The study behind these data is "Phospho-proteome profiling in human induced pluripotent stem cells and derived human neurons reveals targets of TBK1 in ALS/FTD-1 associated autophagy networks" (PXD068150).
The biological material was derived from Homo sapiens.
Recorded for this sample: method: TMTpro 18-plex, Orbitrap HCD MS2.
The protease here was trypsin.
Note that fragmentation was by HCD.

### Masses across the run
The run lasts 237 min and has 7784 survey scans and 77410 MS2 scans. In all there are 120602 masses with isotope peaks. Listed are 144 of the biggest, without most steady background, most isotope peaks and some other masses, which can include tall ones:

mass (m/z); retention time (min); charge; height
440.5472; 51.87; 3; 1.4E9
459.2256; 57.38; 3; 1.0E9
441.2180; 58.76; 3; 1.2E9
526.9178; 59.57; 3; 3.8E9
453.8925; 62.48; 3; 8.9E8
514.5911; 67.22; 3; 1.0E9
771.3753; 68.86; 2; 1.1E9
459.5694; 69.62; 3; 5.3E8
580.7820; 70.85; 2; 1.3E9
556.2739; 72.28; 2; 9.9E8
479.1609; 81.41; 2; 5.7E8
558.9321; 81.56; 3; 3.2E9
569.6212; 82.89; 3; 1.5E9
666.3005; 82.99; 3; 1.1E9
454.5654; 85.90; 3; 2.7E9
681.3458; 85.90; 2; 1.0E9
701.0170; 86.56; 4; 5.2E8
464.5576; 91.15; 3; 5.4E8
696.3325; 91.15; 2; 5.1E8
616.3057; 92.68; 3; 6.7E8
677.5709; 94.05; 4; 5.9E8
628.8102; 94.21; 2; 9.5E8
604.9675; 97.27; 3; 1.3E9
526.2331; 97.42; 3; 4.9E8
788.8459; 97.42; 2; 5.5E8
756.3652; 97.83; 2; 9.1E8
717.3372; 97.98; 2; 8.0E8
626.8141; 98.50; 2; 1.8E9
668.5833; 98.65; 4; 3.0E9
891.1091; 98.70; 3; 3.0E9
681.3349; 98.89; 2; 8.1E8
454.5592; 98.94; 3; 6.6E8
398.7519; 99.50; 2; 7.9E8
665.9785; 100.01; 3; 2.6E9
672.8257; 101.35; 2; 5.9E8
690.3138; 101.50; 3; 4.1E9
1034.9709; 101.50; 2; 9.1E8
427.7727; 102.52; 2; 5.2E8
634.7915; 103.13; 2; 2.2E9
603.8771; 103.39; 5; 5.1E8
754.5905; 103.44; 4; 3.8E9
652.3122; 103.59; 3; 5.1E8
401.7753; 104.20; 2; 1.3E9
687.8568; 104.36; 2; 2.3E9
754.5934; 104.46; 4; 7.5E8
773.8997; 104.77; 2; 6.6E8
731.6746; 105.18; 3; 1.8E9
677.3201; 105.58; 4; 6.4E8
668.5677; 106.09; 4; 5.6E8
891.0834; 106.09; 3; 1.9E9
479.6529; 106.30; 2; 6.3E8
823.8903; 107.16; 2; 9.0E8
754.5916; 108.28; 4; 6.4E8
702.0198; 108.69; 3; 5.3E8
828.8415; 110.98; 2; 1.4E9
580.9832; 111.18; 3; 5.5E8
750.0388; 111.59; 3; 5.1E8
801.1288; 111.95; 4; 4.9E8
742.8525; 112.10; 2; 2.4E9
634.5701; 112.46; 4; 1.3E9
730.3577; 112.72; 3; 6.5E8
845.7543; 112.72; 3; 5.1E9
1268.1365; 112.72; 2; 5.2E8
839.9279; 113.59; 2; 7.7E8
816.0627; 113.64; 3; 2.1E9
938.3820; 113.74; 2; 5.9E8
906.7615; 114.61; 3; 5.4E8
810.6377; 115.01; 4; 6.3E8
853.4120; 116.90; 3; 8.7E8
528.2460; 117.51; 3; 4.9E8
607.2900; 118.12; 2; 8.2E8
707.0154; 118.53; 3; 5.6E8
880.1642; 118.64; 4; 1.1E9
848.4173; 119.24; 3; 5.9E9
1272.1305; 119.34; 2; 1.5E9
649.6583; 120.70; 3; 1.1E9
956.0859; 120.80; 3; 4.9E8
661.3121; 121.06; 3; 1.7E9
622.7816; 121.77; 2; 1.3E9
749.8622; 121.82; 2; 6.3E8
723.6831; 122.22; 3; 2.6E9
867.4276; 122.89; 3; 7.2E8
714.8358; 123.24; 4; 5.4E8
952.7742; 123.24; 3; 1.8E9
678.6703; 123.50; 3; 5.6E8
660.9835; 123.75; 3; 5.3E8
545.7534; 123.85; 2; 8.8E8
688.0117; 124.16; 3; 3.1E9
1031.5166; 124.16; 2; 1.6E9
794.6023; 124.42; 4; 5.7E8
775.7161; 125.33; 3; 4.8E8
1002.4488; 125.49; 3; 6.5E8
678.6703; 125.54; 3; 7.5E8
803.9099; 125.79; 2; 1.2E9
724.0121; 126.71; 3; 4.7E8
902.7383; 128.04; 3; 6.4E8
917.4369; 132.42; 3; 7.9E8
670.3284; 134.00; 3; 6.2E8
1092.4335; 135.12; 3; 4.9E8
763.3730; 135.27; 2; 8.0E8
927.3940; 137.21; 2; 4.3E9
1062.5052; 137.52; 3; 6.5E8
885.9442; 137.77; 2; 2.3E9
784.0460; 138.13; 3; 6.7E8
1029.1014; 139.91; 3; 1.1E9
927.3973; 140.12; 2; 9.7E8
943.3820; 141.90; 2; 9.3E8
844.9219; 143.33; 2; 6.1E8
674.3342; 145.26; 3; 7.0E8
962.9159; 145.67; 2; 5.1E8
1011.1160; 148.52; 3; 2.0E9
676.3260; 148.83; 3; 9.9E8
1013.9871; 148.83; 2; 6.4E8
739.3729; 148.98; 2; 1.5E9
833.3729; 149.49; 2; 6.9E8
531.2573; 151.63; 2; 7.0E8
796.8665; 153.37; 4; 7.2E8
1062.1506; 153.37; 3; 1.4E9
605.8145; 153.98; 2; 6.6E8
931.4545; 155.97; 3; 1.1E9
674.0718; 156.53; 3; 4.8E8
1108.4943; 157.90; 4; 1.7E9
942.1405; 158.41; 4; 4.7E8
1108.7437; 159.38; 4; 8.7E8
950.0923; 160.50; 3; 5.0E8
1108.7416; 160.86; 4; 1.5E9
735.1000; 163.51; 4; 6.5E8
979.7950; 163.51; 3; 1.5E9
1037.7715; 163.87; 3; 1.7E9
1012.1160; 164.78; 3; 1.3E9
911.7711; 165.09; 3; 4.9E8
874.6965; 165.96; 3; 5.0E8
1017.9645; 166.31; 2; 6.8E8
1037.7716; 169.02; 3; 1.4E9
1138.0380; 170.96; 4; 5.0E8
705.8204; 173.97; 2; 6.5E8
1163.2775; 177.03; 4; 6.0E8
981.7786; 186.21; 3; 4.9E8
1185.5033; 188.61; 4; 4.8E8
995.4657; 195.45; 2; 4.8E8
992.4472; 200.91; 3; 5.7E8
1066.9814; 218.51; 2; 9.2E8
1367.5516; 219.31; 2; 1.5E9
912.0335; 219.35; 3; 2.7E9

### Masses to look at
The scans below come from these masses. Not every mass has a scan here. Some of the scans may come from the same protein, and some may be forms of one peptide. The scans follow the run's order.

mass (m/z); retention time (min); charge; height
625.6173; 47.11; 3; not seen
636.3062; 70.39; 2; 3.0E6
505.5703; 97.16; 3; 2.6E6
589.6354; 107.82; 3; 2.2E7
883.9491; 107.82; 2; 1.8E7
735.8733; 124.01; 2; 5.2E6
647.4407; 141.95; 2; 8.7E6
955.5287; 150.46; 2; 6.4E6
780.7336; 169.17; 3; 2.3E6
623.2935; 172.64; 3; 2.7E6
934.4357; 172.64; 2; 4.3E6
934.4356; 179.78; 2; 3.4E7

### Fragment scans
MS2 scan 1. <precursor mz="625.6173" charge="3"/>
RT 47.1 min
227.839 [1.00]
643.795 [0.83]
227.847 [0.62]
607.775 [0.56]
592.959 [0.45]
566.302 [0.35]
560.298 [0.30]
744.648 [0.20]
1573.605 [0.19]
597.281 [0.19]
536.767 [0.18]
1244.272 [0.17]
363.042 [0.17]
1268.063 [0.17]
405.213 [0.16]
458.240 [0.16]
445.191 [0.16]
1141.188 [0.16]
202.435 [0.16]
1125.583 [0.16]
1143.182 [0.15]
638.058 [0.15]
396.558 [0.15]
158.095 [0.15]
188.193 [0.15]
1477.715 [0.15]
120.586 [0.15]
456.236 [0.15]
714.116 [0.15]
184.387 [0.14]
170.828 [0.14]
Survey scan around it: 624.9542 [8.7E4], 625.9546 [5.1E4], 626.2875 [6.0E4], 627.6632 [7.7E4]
Fragment matches: none made
Putative IDs: unassigned

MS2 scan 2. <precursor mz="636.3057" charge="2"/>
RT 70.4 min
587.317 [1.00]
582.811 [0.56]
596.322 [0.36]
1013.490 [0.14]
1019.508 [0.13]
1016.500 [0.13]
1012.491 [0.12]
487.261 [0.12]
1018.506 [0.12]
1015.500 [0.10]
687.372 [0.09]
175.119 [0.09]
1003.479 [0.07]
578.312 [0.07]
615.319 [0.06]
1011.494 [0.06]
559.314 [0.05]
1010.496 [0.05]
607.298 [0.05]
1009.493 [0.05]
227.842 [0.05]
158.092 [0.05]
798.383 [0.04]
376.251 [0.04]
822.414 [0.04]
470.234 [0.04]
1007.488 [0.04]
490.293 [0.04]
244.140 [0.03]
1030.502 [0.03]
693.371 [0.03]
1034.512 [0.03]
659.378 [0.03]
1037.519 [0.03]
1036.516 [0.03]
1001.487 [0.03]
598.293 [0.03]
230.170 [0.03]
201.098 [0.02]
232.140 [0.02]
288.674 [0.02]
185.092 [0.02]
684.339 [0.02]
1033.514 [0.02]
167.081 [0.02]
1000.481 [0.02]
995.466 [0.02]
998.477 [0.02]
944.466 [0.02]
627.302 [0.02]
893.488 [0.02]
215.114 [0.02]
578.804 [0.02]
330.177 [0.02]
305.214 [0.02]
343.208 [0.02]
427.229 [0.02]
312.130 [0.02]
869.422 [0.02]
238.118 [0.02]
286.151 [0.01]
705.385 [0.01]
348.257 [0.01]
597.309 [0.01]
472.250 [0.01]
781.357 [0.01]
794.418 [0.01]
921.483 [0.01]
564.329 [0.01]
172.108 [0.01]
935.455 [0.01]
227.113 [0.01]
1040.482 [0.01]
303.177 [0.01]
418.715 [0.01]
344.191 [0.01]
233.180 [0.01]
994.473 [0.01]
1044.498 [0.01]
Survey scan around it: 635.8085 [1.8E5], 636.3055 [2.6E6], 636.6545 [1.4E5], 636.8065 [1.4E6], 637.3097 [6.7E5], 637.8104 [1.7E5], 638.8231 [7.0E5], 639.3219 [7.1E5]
Fragment matches: 158.092 y1-17; 175.119 y1; 215.114 y2-17; 232.140 y2; 286.151 y3-17; 303.177 y3; 305.214 tag ion; 348.257 a1; 376.251 b1; 470.234 y5-17; 487.261 y5; 490.293 b2; 559.314 b3-98; 587.317 p-98^2; 597.309 y6-18; 598.293 y6-17; 615.319 y6; 627.302 p-18^2; 684.339 y7-98; 687.372 b4-98; 798.383 y8-98
Putative IDs:
1) (tmtpro)-ANS(ph)QPSAGR (prob. 0.99)

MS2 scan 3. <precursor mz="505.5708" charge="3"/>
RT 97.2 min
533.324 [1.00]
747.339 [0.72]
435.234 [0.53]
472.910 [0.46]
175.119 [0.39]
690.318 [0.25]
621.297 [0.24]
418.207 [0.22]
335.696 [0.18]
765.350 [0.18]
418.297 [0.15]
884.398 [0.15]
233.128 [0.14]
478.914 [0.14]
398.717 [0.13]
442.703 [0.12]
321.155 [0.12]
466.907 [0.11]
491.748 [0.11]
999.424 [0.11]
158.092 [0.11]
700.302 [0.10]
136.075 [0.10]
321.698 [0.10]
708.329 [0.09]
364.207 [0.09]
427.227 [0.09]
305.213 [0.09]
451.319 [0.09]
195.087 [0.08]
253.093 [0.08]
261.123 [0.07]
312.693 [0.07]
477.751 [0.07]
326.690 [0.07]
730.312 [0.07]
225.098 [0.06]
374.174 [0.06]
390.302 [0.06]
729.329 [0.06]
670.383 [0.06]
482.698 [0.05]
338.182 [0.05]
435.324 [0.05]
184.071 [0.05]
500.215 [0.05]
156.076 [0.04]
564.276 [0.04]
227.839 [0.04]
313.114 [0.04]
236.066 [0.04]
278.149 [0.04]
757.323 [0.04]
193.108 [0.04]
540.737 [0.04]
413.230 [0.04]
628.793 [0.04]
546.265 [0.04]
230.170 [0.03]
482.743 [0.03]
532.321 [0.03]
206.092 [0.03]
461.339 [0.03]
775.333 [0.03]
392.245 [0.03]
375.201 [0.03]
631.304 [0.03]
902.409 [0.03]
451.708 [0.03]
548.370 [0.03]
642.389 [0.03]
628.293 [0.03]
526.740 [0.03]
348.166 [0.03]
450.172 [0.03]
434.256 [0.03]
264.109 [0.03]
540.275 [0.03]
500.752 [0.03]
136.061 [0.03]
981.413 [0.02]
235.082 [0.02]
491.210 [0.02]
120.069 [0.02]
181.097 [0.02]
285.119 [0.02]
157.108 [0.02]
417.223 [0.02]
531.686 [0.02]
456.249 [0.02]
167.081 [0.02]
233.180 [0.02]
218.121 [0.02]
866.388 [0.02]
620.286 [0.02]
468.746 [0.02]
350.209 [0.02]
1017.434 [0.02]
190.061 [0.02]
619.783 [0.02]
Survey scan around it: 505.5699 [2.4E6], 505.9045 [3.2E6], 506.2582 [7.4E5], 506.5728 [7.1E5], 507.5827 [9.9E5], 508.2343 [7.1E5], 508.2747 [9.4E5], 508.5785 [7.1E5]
Fragment matches: 136.075 imm Y; 157.108 y1-18; 158.092 y1-17; 175.119 y1; 195.087 int HG; 218.121 y3^2; 225.098 int DH-28; 233.128 int PY-28; 253.093 int DH; 261.123 int PY; 305.213 tag ion; 321.155 y2-17; 326.690 b3-18^2; 335.696 b3^2; 338.182 y2; 364.207 b4^2; 374.174 y7-98^2; 390.302 a1; 398.717 b5-98^2; 417.223 y3-18; 418.207 y3-17; 418.297 b1; 427.227 b6-98^2; 435.234 y3; 442.703 y8-98^2; 472.910 p-98^3; 491.748 b7-98^2; 500.215 y9-98^2; 533.324 b2; 540.275 b8-98^2; 540.737 b7^2; 546.265 y4-18; 564.276 y4; 621.297 y5; 642.389 a3; 670.383 b3; 690.318 y6-98; 747.339 y7-98; 884.398 y8-98; 999.424 y9-98
Putative IDs:
1) (tmtpro)-LDHGS(ph)GEPYR (prob. 0.99)

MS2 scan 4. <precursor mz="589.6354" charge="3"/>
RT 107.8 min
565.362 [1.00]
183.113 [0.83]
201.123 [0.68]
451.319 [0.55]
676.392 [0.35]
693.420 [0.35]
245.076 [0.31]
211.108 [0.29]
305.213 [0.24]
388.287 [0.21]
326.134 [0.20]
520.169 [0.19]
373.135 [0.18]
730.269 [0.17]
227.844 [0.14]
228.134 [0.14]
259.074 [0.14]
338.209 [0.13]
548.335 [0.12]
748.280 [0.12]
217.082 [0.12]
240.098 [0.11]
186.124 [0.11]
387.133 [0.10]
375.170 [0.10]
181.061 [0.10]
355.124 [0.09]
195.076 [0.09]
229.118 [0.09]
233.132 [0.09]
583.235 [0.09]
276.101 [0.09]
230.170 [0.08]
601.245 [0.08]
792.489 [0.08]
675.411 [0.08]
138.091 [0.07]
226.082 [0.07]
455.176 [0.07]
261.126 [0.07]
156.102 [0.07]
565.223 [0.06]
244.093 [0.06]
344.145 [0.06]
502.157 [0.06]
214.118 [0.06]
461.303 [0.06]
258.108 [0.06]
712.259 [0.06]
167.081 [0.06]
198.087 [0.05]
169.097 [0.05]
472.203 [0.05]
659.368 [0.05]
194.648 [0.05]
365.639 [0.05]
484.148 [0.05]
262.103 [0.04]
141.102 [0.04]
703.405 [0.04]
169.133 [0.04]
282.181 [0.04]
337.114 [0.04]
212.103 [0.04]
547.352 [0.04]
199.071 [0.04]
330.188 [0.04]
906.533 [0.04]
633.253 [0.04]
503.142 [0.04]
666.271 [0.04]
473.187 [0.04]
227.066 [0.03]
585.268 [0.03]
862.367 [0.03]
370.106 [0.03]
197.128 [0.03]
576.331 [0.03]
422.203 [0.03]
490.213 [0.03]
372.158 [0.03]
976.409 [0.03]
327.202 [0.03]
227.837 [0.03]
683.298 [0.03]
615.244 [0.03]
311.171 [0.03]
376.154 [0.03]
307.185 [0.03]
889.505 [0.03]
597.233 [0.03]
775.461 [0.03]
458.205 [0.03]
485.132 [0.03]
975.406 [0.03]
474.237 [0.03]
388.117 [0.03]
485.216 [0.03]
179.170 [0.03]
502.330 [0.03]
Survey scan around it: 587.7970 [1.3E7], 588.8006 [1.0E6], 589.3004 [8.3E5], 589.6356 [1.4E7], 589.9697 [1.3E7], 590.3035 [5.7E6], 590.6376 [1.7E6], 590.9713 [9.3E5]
Fragment matches: 186.124 int NV-28; 201.123 a2; 211.108 b2-18; 214.118 int NV; 217.082 int DE-28; 227.066 int DE-18; 228.134 int LN; 229.118 b2; 233.132 int M(ox)L-28; 240.098 int EQ-18; 245.076 int DE; 258.108 int EQ; 261.126 int M(ox)L; 276.101 int QM(ox); 305.213 tag ion; 326.134 b3-18; 327.202 int LNV; 344.145 b3; 355.124 int DEQ-18; 373.135 int DEQ; 375.170 int M(ox)LN; 451.319 y1; 455.176 b4-18; 472.203 int VDEQ; 473.187 b4; 474.237 int M(ox)LNV; 520.169 int DEQM(ox); 547.352 y2-18; 548.335 y2-17; 565.362 y2; 583.235 b5-18; 601.245 b5; 675.411 y3-18; 676.392 y3-17; 693.420 y3; 730.269 b6-18; 748.280 b6; 775.461 y4-17; 792.489 y4; 889.505 y5-17; 906.533 y5; 975.406 b8; 976.409 b8 M+1
Putative IDs:
1) EVDEQM(ox)LNVQNK(tmtpro) (prob. 0.99)

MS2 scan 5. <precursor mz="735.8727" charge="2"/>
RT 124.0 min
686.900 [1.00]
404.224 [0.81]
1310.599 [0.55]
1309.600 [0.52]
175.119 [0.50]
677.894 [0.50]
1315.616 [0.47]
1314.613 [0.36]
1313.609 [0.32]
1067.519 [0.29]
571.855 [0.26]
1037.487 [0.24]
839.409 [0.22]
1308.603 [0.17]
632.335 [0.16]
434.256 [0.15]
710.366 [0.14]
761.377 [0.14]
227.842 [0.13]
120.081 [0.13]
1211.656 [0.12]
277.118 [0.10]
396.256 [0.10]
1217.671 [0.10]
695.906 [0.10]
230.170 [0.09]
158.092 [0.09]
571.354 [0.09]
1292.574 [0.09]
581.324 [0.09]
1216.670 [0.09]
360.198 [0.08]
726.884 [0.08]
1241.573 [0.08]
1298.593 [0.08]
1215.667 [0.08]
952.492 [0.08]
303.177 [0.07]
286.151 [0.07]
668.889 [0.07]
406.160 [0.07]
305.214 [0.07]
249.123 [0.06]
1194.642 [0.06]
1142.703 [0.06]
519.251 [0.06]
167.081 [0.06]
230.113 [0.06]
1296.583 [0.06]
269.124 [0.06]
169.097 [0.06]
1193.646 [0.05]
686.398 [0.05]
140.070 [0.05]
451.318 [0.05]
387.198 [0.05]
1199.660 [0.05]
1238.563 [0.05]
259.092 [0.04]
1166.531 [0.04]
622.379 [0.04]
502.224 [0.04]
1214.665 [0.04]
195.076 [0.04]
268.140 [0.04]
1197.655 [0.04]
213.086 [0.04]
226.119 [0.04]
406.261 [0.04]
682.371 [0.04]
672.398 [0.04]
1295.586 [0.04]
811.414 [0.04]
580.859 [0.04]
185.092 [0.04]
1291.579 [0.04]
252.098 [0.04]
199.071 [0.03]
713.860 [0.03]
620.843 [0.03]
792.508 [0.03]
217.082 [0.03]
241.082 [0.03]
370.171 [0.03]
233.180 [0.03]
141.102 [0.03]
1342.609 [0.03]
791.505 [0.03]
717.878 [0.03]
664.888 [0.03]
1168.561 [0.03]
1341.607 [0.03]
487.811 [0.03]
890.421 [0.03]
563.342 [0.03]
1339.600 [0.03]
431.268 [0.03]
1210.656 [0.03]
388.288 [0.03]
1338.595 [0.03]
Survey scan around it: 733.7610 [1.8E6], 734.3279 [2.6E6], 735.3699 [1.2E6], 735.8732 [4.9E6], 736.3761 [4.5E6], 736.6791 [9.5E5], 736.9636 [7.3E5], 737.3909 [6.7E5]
Fragment matches: 120.081 imm F; 158.092 y1-17; 175.119 y1; 286.151 y2-17; 303.177 y2; 305.214 tag ion; 387.198 y3-17; 404.224 y3; 406.160 int FEE; 406.261 a1; 434.256 b1; 502.224 y4-17; 519.251 y4; 581.324 b2; 632.335 y5; 682.371 a3; 710.366 b3; 761.377 y6; 811.414 a4; 839.409 b4; 890.421 y7; 952.492 b5; 1037.487 y8; 1067.519 b6; 1168.561 b7
Putative IDs:
1) (tmtpro)-EFEELDTQR (prob. 0.99)

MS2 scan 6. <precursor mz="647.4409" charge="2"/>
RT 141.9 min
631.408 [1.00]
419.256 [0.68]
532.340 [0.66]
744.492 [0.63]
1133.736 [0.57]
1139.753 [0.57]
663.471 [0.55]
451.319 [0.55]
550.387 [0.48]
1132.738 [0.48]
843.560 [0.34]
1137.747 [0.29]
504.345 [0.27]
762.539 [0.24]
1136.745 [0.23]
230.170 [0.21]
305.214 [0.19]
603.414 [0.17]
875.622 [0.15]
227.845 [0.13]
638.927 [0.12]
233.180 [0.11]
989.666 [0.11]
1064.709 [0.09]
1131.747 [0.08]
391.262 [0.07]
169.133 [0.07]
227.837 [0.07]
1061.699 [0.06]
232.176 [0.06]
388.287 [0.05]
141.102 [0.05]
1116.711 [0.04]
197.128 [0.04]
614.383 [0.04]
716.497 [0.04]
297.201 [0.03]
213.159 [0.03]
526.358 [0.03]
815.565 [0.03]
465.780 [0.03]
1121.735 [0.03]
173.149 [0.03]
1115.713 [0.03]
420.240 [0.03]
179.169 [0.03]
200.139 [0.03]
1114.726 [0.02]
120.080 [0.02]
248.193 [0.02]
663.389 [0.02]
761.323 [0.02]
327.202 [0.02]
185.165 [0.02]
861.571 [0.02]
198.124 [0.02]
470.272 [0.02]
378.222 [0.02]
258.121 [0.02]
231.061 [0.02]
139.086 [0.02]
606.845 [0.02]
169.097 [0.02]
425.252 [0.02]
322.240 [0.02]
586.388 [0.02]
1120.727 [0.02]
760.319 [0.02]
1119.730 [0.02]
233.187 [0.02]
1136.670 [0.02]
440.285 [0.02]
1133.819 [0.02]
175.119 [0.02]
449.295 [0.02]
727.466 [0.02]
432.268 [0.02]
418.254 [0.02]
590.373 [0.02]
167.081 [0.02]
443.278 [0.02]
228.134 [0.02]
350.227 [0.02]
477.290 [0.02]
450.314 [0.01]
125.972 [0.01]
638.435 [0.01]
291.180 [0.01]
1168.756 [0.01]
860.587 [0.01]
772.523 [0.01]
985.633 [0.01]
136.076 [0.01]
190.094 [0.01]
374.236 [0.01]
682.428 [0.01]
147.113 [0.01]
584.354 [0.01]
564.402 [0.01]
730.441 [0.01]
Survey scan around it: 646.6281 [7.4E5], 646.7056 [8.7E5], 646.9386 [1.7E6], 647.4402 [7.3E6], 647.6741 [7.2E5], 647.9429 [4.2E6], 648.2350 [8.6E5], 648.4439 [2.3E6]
Fragment matches: 185.165 int LV-28; 213.159 int LV; 305.214 tag ion; 391.262 a2; 419.256 b2; 451.319 y1; 504.345 a3; 532.340 b3; 564.402 y2; 603.414 a4; 631.408 b4; 638.435 p-18^2; 638.927 p-17^2; 663.471 y3; 762.539 y4; 815.565 a6; 843.560 b6; 875.622 y5
Putative IDs:
1) (tmtpro)-GGLVVLK(tmtpro) (prob. 0.40)
2) anything else (prob. 0.60)

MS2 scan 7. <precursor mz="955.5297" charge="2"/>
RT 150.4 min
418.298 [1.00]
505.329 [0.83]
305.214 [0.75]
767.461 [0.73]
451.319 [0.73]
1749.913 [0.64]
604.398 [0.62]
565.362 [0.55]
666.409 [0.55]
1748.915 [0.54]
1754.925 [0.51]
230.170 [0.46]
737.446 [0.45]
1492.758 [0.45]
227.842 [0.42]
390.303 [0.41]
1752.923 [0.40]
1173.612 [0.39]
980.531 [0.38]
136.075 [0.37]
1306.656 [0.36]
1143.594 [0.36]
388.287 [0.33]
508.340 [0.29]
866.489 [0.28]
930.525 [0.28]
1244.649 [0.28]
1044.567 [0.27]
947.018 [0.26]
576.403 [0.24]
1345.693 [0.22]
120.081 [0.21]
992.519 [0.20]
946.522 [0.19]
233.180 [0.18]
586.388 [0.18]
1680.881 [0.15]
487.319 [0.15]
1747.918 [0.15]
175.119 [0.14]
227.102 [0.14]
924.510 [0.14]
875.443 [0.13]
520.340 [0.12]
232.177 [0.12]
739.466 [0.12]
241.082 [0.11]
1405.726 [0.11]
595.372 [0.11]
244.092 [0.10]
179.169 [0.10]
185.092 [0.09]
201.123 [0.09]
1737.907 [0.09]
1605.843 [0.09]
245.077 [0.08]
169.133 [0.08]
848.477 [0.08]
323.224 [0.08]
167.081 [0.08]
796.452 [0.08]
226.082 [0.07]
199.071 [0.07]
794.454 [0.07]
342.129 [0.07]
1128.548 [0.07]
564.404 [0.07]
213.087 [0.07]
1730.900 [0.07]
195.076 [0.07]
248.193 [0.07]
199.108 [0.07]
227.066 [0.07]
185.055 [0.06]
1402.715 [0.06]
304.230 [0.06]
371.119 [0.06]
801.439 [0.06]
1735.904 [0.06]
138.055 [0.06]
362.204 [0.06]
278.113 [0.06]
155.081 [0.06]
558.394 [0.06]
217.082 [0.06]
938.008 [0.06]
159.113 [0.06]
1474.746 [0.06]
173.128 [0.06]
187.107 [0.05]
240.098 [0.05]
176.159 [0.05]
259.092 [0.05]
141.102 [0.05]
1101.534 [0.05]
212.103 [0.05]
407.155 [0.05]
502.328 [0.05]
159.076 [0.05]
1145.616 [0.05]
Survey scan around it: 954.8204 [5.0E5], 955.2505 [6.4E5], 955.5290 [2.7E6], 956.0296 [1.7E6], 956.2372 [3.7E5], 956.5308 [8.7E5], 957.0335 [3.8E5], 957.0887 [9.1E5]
Fragment matches: 136.075 imm Y; 159.076 int TG; 159.113 int SV-28; 187.107 int SV; 226.082 int NE-18; 244.092 int NE; 278.113 int YN; 305.214 tag ion; 390.303 a1; 407.155 int YNE; 418.298 b1; 451.319 y1; 487.319 b2-18; 505.329 b2; 508.340 y2; 565.362 y3; 576.403 a3; 586.388 b3-18; 604.398 b3; 666.409 y4; 737.446 y5; 739.466 a4; 767.461 b4; 848.477 y6-18; 866.489 y6; 930.525 b5; 946.522 p-18^2; 947.018 p-17^2; 980.531 y7; 1044.567 b6; 1143.594 y8; 1145.616 a7; 1173.612 b7; 1244.649 b8; 1306.656 y9; 1345.693 b9; 1402.715 b10; 1405.726 y10; 1474.746 y11-18; 1492.758 y11
Putative IDs:
1) (tmtpro)-ISVYYNEATGGK(tmtpro) (prob. 0.99)

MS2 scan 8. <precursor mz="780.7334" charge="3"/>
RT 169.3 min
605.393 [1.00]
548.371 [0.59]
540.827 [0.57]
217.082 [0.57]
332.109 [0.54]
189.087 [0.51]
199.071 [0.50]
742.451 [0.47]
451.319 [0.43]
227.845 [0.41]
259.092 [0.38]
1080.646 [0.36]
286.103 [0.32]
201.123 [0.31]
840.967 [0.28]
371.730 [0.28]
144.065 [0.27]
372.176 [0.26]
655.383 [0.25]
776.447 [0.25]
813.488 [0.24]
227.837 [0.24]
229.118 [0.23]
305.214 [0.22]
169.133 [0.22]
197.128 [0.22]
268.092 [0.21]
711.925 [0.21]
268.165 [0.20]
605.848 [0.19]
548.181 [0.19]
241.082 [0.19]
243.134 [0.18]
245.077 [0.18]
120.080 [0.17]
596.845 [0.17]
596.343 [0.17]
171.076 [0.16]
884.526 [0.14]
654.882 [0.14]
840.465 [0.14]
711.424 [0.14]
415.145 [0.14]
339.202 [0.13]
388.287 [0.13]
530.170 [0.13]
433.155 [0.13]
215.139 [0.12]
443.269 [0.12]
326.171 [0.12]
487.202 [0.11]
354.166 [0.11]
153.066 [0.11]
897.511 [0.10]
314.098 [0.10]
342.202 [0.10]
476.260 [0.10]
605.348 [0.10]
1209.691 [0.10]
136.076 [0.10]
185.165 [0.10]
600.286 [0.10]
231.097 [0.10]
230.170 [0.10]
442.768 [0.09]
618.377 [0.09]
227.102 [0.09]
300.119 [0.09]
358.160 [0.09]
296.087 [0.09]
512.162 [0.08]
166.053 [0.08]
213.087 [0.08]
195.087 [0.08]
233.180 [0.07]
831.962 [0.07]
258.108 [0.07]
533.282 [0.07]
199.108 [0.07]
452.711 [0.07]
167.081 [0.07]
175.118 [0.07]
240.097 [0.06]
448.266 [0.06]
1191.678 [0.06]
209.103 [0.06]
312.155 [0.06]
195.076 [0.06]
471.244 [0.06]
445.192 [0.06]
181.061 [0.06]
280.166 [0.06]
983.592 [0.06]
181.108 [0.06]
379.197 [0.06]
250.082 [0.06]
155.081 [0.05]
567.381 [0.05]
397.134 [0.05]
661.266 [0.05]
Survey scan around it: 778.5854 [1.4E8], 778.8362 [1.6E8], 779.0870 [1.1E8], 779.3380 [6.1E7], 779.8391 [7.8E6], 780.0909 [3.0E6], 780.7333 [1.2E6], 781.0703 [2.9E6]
Fragment matches: 155.081 int GP; 169.133 int PV-28; 181.108 int AH-28; 189.087 a2; 195.087 int HG; 197.128 int PV; 199.071 b2-18; 199.108 int EP-28; 201.123 int DI-28; 209.103 int AH; 215.139 int IE-28; 217.082 b2; 227.102 int EP; 229.118 int DI; 231.097 int EE-28; 241.082 int EE-18; 243.134 int IE; 245.077 int ED; 259.092 int EE; 268.165 int PVA; 286.103 b3-18; 305.214 tag ion; 314.098 int SED-18; 326.171 int VEP; 332.109 int SED; 339.202 int PVAA; 342.202 int ELV; 354.166 int IEE-18; 358.160 int EDI; 371.730 y4^2; 372.176 int IEE; 415.145 b4-18; 433.155 b4; 442.768 y6^2; 445.192 int SEDI; 451.319 y1; 471.244 int EELV; 476.260 int PVAAH; 487.202 int EDIE; 530.170 b5-18; 533.282 int PVAAHG; 540.827 y8^2; 548.181 b5; 548.371 y2; 596.343 y9-18^2; 596.845 y9-18^2 M+1; 605.348 y9^2; 605.393 y3; 654.882 y10^2; 661.266 b6; 711.424 y11^2; 711.925 y11^2 M+1; 742.451 y4; 813.488 y5; 840.465 y13^2; 884.526 y6; 983.592 y7; 1080.646 y8; 1191.678 y9-18; 1209.691 y9
Putative IDs:
1) DTSEDIEELVEPVAAHGPK(tmtpro) (prob. 0.99)

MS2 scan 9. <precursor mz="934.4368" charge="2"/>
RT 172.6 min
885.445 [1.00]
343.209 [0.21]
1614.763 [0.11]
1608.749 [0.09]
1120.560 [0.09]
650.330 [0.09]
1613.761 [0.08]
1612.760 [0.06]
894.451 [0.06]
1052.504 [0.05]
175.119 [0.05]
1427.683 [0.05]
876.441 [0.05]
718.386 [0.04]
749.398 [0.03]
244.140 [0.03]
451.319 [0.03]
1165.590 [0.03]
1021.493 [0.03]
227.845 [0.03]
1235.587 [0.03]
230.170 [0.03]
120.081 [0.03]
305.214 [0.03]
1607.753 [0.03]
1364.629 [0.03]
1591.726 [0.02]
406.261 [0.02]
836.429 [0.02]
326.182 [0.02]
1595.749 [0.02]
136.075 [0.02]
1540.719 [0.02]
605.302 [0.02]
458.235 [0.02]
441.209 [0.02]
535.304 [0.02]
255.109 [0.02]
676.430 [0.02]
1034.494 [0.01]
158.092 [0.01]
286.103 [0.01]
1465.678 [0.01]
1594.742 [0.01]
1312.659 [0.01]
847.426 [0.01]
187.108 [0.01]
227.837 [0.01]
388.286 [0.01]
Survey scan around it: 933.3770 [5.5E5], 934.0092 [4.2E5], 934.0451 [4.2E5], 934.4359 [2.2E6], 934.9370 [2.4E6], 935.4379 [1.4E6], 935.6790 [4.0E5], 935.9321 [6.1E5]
Fragment matches: 120.081 imm F; 158.092 y1-17; 175.119 y1; 187.108 int VS; 244.140 y2-98; 305.214 tag ion; 343.209 y3-98; 406.261 b1; 458.235 y4-98; 535.304 b2; 605.302 y5-98; 650.330 b3; 718.386 y6-98; 749.398 b4; 836.429 b5; 847.426 y7-98; 885.445 p-98^2; 1021.493 y9-98; 1034.494 b7-18; 1052.504 b7; 1120.560 y10-98; 1165.590 b8; 1235.587 y11-98; 1312.659 b9; 1364.629 y12-98; 1427.683 b10
Putative IDs:
1) (tmtpro)-TEDVSSEIFDVS(ph)R (prob. 0.99)

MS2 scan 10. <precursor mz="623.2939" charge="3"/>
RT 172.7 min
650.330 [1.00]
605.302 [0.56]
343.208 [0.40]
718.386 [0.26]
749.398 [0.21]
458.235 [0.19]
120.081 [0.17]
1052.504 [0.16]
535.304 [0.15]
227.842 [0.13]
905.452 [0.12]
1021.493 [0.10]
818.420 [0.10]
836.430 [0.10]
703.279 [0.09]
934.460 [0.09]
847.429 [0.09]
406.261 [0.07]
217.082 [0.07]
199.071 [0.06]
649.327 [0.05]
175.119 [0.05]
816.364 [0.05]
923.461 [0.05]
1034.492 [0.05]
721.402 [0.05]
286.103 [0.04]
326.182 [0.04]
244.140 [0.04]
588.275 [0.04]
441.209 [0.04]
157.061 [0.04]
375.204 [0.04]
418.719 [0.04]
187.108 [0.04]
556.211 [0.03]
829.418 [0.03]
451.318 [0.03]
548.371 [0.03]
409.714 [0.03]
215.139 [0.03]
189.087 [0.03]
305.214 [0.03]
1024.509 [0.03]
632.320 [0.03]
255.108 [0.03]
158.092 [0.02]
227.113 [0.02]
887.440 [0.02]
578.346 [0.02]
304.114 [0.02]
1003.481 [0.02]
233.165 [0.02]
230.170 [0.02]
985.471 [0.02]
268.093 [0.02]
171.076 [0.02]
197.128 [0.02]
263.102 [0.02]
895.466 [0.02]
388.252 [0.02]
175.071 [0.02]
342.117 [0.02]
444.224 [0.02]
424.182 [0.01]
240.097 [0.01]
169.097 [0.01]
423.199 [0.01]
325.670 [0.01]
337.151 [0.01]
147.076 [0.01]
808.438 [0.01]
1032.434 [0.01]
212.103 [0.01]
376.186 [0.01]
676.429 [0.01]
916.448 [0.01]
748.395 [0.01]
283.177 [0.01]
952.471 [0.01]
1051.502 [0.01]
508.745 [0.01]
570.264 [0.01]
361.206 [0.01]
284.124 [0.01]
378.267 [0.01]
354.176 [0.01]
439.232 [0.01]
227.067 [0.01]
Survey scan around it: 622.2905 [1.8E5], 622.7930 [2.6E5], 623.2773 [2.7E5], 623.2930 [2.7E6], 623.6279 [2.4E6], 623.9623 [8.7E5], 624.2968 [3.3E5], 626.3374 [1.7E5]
Same neutral mass as scan 9, at another charge and at about the same time. The peaks in common include that scan's b1, b2, b3, b4, b5, b7 and y1.
Fragment matches: 120.081 imm F; 147.076 int SS-28; 157.061 int SS-18; 158.092 y1-17; 169.097 int VS-18; 175.071 int SS; 175.119 y1; 187.108 int VS; 189.087 int SE-28; 199.071 int SE-18; 217.082 int SE; 244.140 y2-98; 263.102 int FD; 286.103 int SSE-18; 304.114 int SSE; 305.214 tag ion; 342.117 y2; 343.208 y3-98; 376.186 int IFD; 378.267 a1; 406.261 b1; 458.235 y4-98; 535.304 b2; 556.211 y4; 605.302 y5-98; 632.320 b3-18; 650.330 b3; 703.279 y5; 718.386 y6-98; 721.402 a4; 749.398 b4; 808.438 a5; 816.364 y6; 818.420 b5-18; 836.430 b5; 847.429 y7-98; 895.466 a6; 905.452 b6-18; 923.461 b6; 934.460 y8-98; 1021.493 y9-98; 1024.509 a7; 1032.434 y8; 1034.492 b7-18; 1052.504 b7
Putative IDs:
1) (tmtpro)-TEDVSSEIFDVS(ph)R (prob. 0.99)

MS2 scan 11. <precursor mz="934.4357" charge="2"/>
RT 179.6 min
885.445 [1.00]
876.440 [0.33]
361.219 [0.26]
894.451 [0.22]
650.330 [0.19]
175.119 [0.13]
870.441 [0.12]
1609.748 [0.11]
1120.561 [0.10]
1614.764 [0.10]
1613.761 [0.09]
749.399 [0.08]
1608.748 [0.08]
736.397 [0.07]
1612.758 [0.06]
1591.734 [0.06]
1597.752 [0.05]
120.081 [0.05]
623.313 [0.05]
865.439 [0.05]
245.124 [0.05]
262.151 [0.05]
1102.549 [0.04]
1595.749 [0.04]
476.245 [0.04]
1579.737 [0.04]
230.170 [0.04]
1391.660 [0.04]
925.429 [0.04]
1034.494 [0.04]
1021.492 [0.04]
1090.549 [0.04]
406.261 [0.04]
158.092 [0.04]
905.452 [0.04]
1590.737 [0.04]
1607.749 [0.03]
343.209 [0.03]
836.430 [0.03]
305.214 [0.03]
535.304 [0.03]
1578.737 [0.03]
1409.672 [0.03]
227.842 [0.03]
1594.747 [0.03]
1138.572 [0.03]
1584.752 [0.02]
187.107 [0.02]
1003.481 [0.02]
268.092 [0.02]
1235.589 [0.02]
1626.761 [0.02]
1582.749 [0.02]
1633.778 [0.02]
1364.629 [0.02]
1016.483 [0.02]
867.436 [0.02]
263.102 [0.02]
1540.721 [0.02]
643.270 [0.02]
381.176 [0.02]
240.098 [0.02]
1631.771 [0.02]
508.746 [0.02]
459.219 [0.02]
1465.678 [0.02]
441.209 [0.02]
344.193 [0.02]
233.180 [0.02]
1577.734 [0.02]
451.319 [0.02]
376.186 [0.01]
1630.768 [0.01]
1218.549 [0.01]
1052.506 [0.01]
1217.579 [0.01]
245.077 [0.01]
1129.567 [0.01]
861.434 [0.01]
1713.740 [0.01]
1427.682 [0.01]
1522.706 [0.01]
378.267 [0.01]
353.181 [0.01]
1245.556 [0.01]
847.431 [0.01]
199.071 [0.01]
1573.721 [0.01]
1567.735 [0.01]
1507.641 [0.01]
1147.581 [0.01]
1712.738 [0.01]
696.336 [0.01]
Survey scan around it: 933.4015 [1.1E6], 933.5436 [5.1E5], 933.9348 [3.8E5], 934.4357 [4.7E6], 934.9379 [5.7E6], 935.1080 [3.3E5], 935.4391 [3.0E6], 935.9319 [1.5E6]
Same precursor as scan 9, but 7 min later. A modification may sit on another residue here, which would move the fragments between the two sites. Recurring here: scan 9's b1, b2, b3, b4, b5 and y1.
Fragment matches: 120.081 imm F; 158.092 y1-17; 175.119 y1; 187.107 int VS; 245.077 int ED; 245.124 y2-17; 262.151 y2; 263.102 int FD; 305.214 tag ion; 343.209 y3-18; 344.193 y3-17; 361.219 y3; 376.186 int IFD; 378.267 a1; 406.261 b1; 459.219 y4-17; 476.245 y4; 535.304 b2; 623.313 y5; 650.330 b3; 736.397 y6; 749.399 b4; 836.430 b5; 847.431 y7-18; 865.439 y7; 885.445 p-98^2; 905.452 b6-98; 925.429 p-18^2; 1021.492 y9-98; 1034.494 b7-98; 1120.561 y10-98; 1147.581 b8-98; 1235.589 y11-98; 1245.556 b8; 1364.629 y12-98; 1409.672 b10-98; 1507.641 b10
Putative IDs:
1) (tmtpro)-TEDVSS(ph)EIFDVSR (prob. 0.98)

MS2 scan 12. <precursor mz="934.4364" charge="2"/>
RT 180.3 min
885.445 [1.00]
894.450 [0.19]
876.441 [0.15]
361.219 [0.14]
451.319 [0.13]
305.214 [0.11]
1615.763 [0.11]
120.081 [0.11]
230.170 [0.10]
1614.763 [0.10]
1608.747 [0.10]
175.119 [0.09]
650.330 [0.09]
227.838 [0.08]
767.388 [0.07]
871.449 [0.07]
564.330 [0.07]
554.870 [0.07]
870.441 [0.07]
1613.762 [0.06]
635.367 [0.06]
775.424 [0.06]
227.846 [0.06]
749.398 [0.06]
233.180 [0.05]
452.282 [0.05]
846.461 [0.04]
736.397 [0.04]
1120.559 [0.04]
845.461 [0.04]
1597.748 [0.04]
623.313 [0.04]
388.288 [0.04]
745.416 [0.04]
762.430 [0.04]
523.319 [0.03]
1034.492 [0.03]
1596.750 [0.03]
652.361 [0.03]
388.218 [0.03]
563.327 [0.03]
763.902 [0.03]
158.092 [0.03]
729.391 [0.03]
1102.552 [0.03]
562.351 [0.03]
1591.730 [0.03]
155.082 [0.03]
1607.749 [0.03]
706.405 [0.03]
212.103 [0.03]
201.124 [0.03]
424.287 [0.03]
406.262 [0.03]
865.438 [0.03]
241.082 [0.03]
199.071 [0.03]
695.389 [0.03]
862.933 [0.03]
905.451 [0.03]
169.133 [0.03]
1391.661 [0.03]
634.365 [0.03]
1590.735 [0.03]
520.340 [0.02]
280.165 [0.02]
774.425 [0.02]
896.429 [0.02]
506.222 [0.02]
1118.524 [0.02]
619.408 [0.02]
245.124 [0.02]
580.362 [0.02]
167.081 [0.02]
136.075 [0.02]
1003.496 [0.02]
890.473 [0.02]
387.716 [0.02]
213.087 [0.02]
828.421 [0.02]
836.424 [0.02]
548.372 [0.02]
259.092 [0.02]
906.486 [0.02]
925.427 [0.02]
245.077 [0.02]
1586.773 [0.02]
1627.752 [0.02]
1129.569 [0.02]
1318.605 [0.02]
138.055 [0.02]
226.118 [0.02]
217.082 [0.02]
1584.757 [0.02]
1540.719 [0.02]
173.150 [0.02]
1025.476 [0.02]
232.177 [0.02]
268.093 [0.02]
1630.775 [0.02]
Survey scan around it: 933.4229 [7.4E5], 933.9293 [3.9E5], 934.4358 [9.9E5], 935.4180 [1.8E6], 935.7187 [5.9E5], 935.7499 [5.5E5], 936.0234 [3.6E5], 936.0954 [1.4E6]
The same precursor as scan 9, but 8 min later. A modification may sit on another residue here, which would move the fragments between the two sites. Recurring here: that scan's b1, b3, b4, b5 and y1.
Fragment matches: 120.081 imm F; 158.092 y1-17; 175.119 y1; 245.124 y2-17; 305.214 tag ion; 361.219 y3; 406.262 b1; 623.313 y5; 650.330 b3; 736.397 y6; 749.398 b4; 836.424 b5; 865.438 y7; 885.445 p-98^2; 905.451 b6-98; 925.427 p-18^2; 1034.492 b7-98; 1120.559 y10-98
Putative IDs:
1) (tmtpro)-TEDVSS(ph)EIFDVSR (prob. 0.90)
2) (tmtpro)-TEDVS(ph)SEIFDVSR (prob. 0.10)

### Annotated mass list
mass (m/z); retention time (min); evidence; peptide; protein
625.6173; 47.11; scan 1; unknown; -
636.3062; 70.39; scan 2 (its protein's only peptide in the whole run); (tmtpro)-ANS(ph)QPSAGR; RPA2 (rests on one peptide)
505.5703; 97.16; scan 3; (tmtpro)-LDHGS(ph)GEPYR; TSC22D2
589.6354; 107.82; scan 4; EVDEQM(ox)LNVQNK(tmtpro); TUBB (or a close relative)
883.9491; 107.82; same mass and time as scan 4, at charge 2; EVDEQM(ox)LNVQNK(tmtpro); TUBB (or a close relative)
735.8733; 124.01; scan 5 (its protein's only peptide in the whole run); (tmtpro)-EFEELDTQR; PTPN2 (rests on one peptide)
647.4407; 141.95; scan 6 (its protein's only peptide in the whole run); (tmtpro)-GGLVVLK(tmtpro) (only a guess); GALNT11, if the peptide is right (rests on one peptide)
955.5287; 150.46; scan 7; (tmtpro)-ISVYYNEATGGK(tmtpro); TUBB
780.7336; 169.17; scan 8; DTSEDIEELVEPVAAHGPK(tmtpro); PSMD1
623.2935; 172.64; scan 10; (tmtpro)-TEDVSSEIFDVS(ph)R; TSC22D2
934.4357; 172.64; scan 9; (tmtpro)-TEDVSSEIFDVS(ph)R; TSC22D2
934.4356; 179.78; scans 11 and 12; (tmtpro)-TEDVSS(ph)EIFDVSR; TSC22D2

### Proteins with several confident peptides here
- Scans 3, 9, 10, 11 and 12: 2 peptides of TSC22 domain family protein 2 (TSC22D2, O75157). These scans cover residues 41-53 and 167-176 of its 780 residues.
- Scans 4 and 7: 2 peptides of Tubulin beta chain (TUBB, P07437). These scans cover residues 47-58 and 325-336 of its 444 residues. 1 of the peptides could also come from a close relative.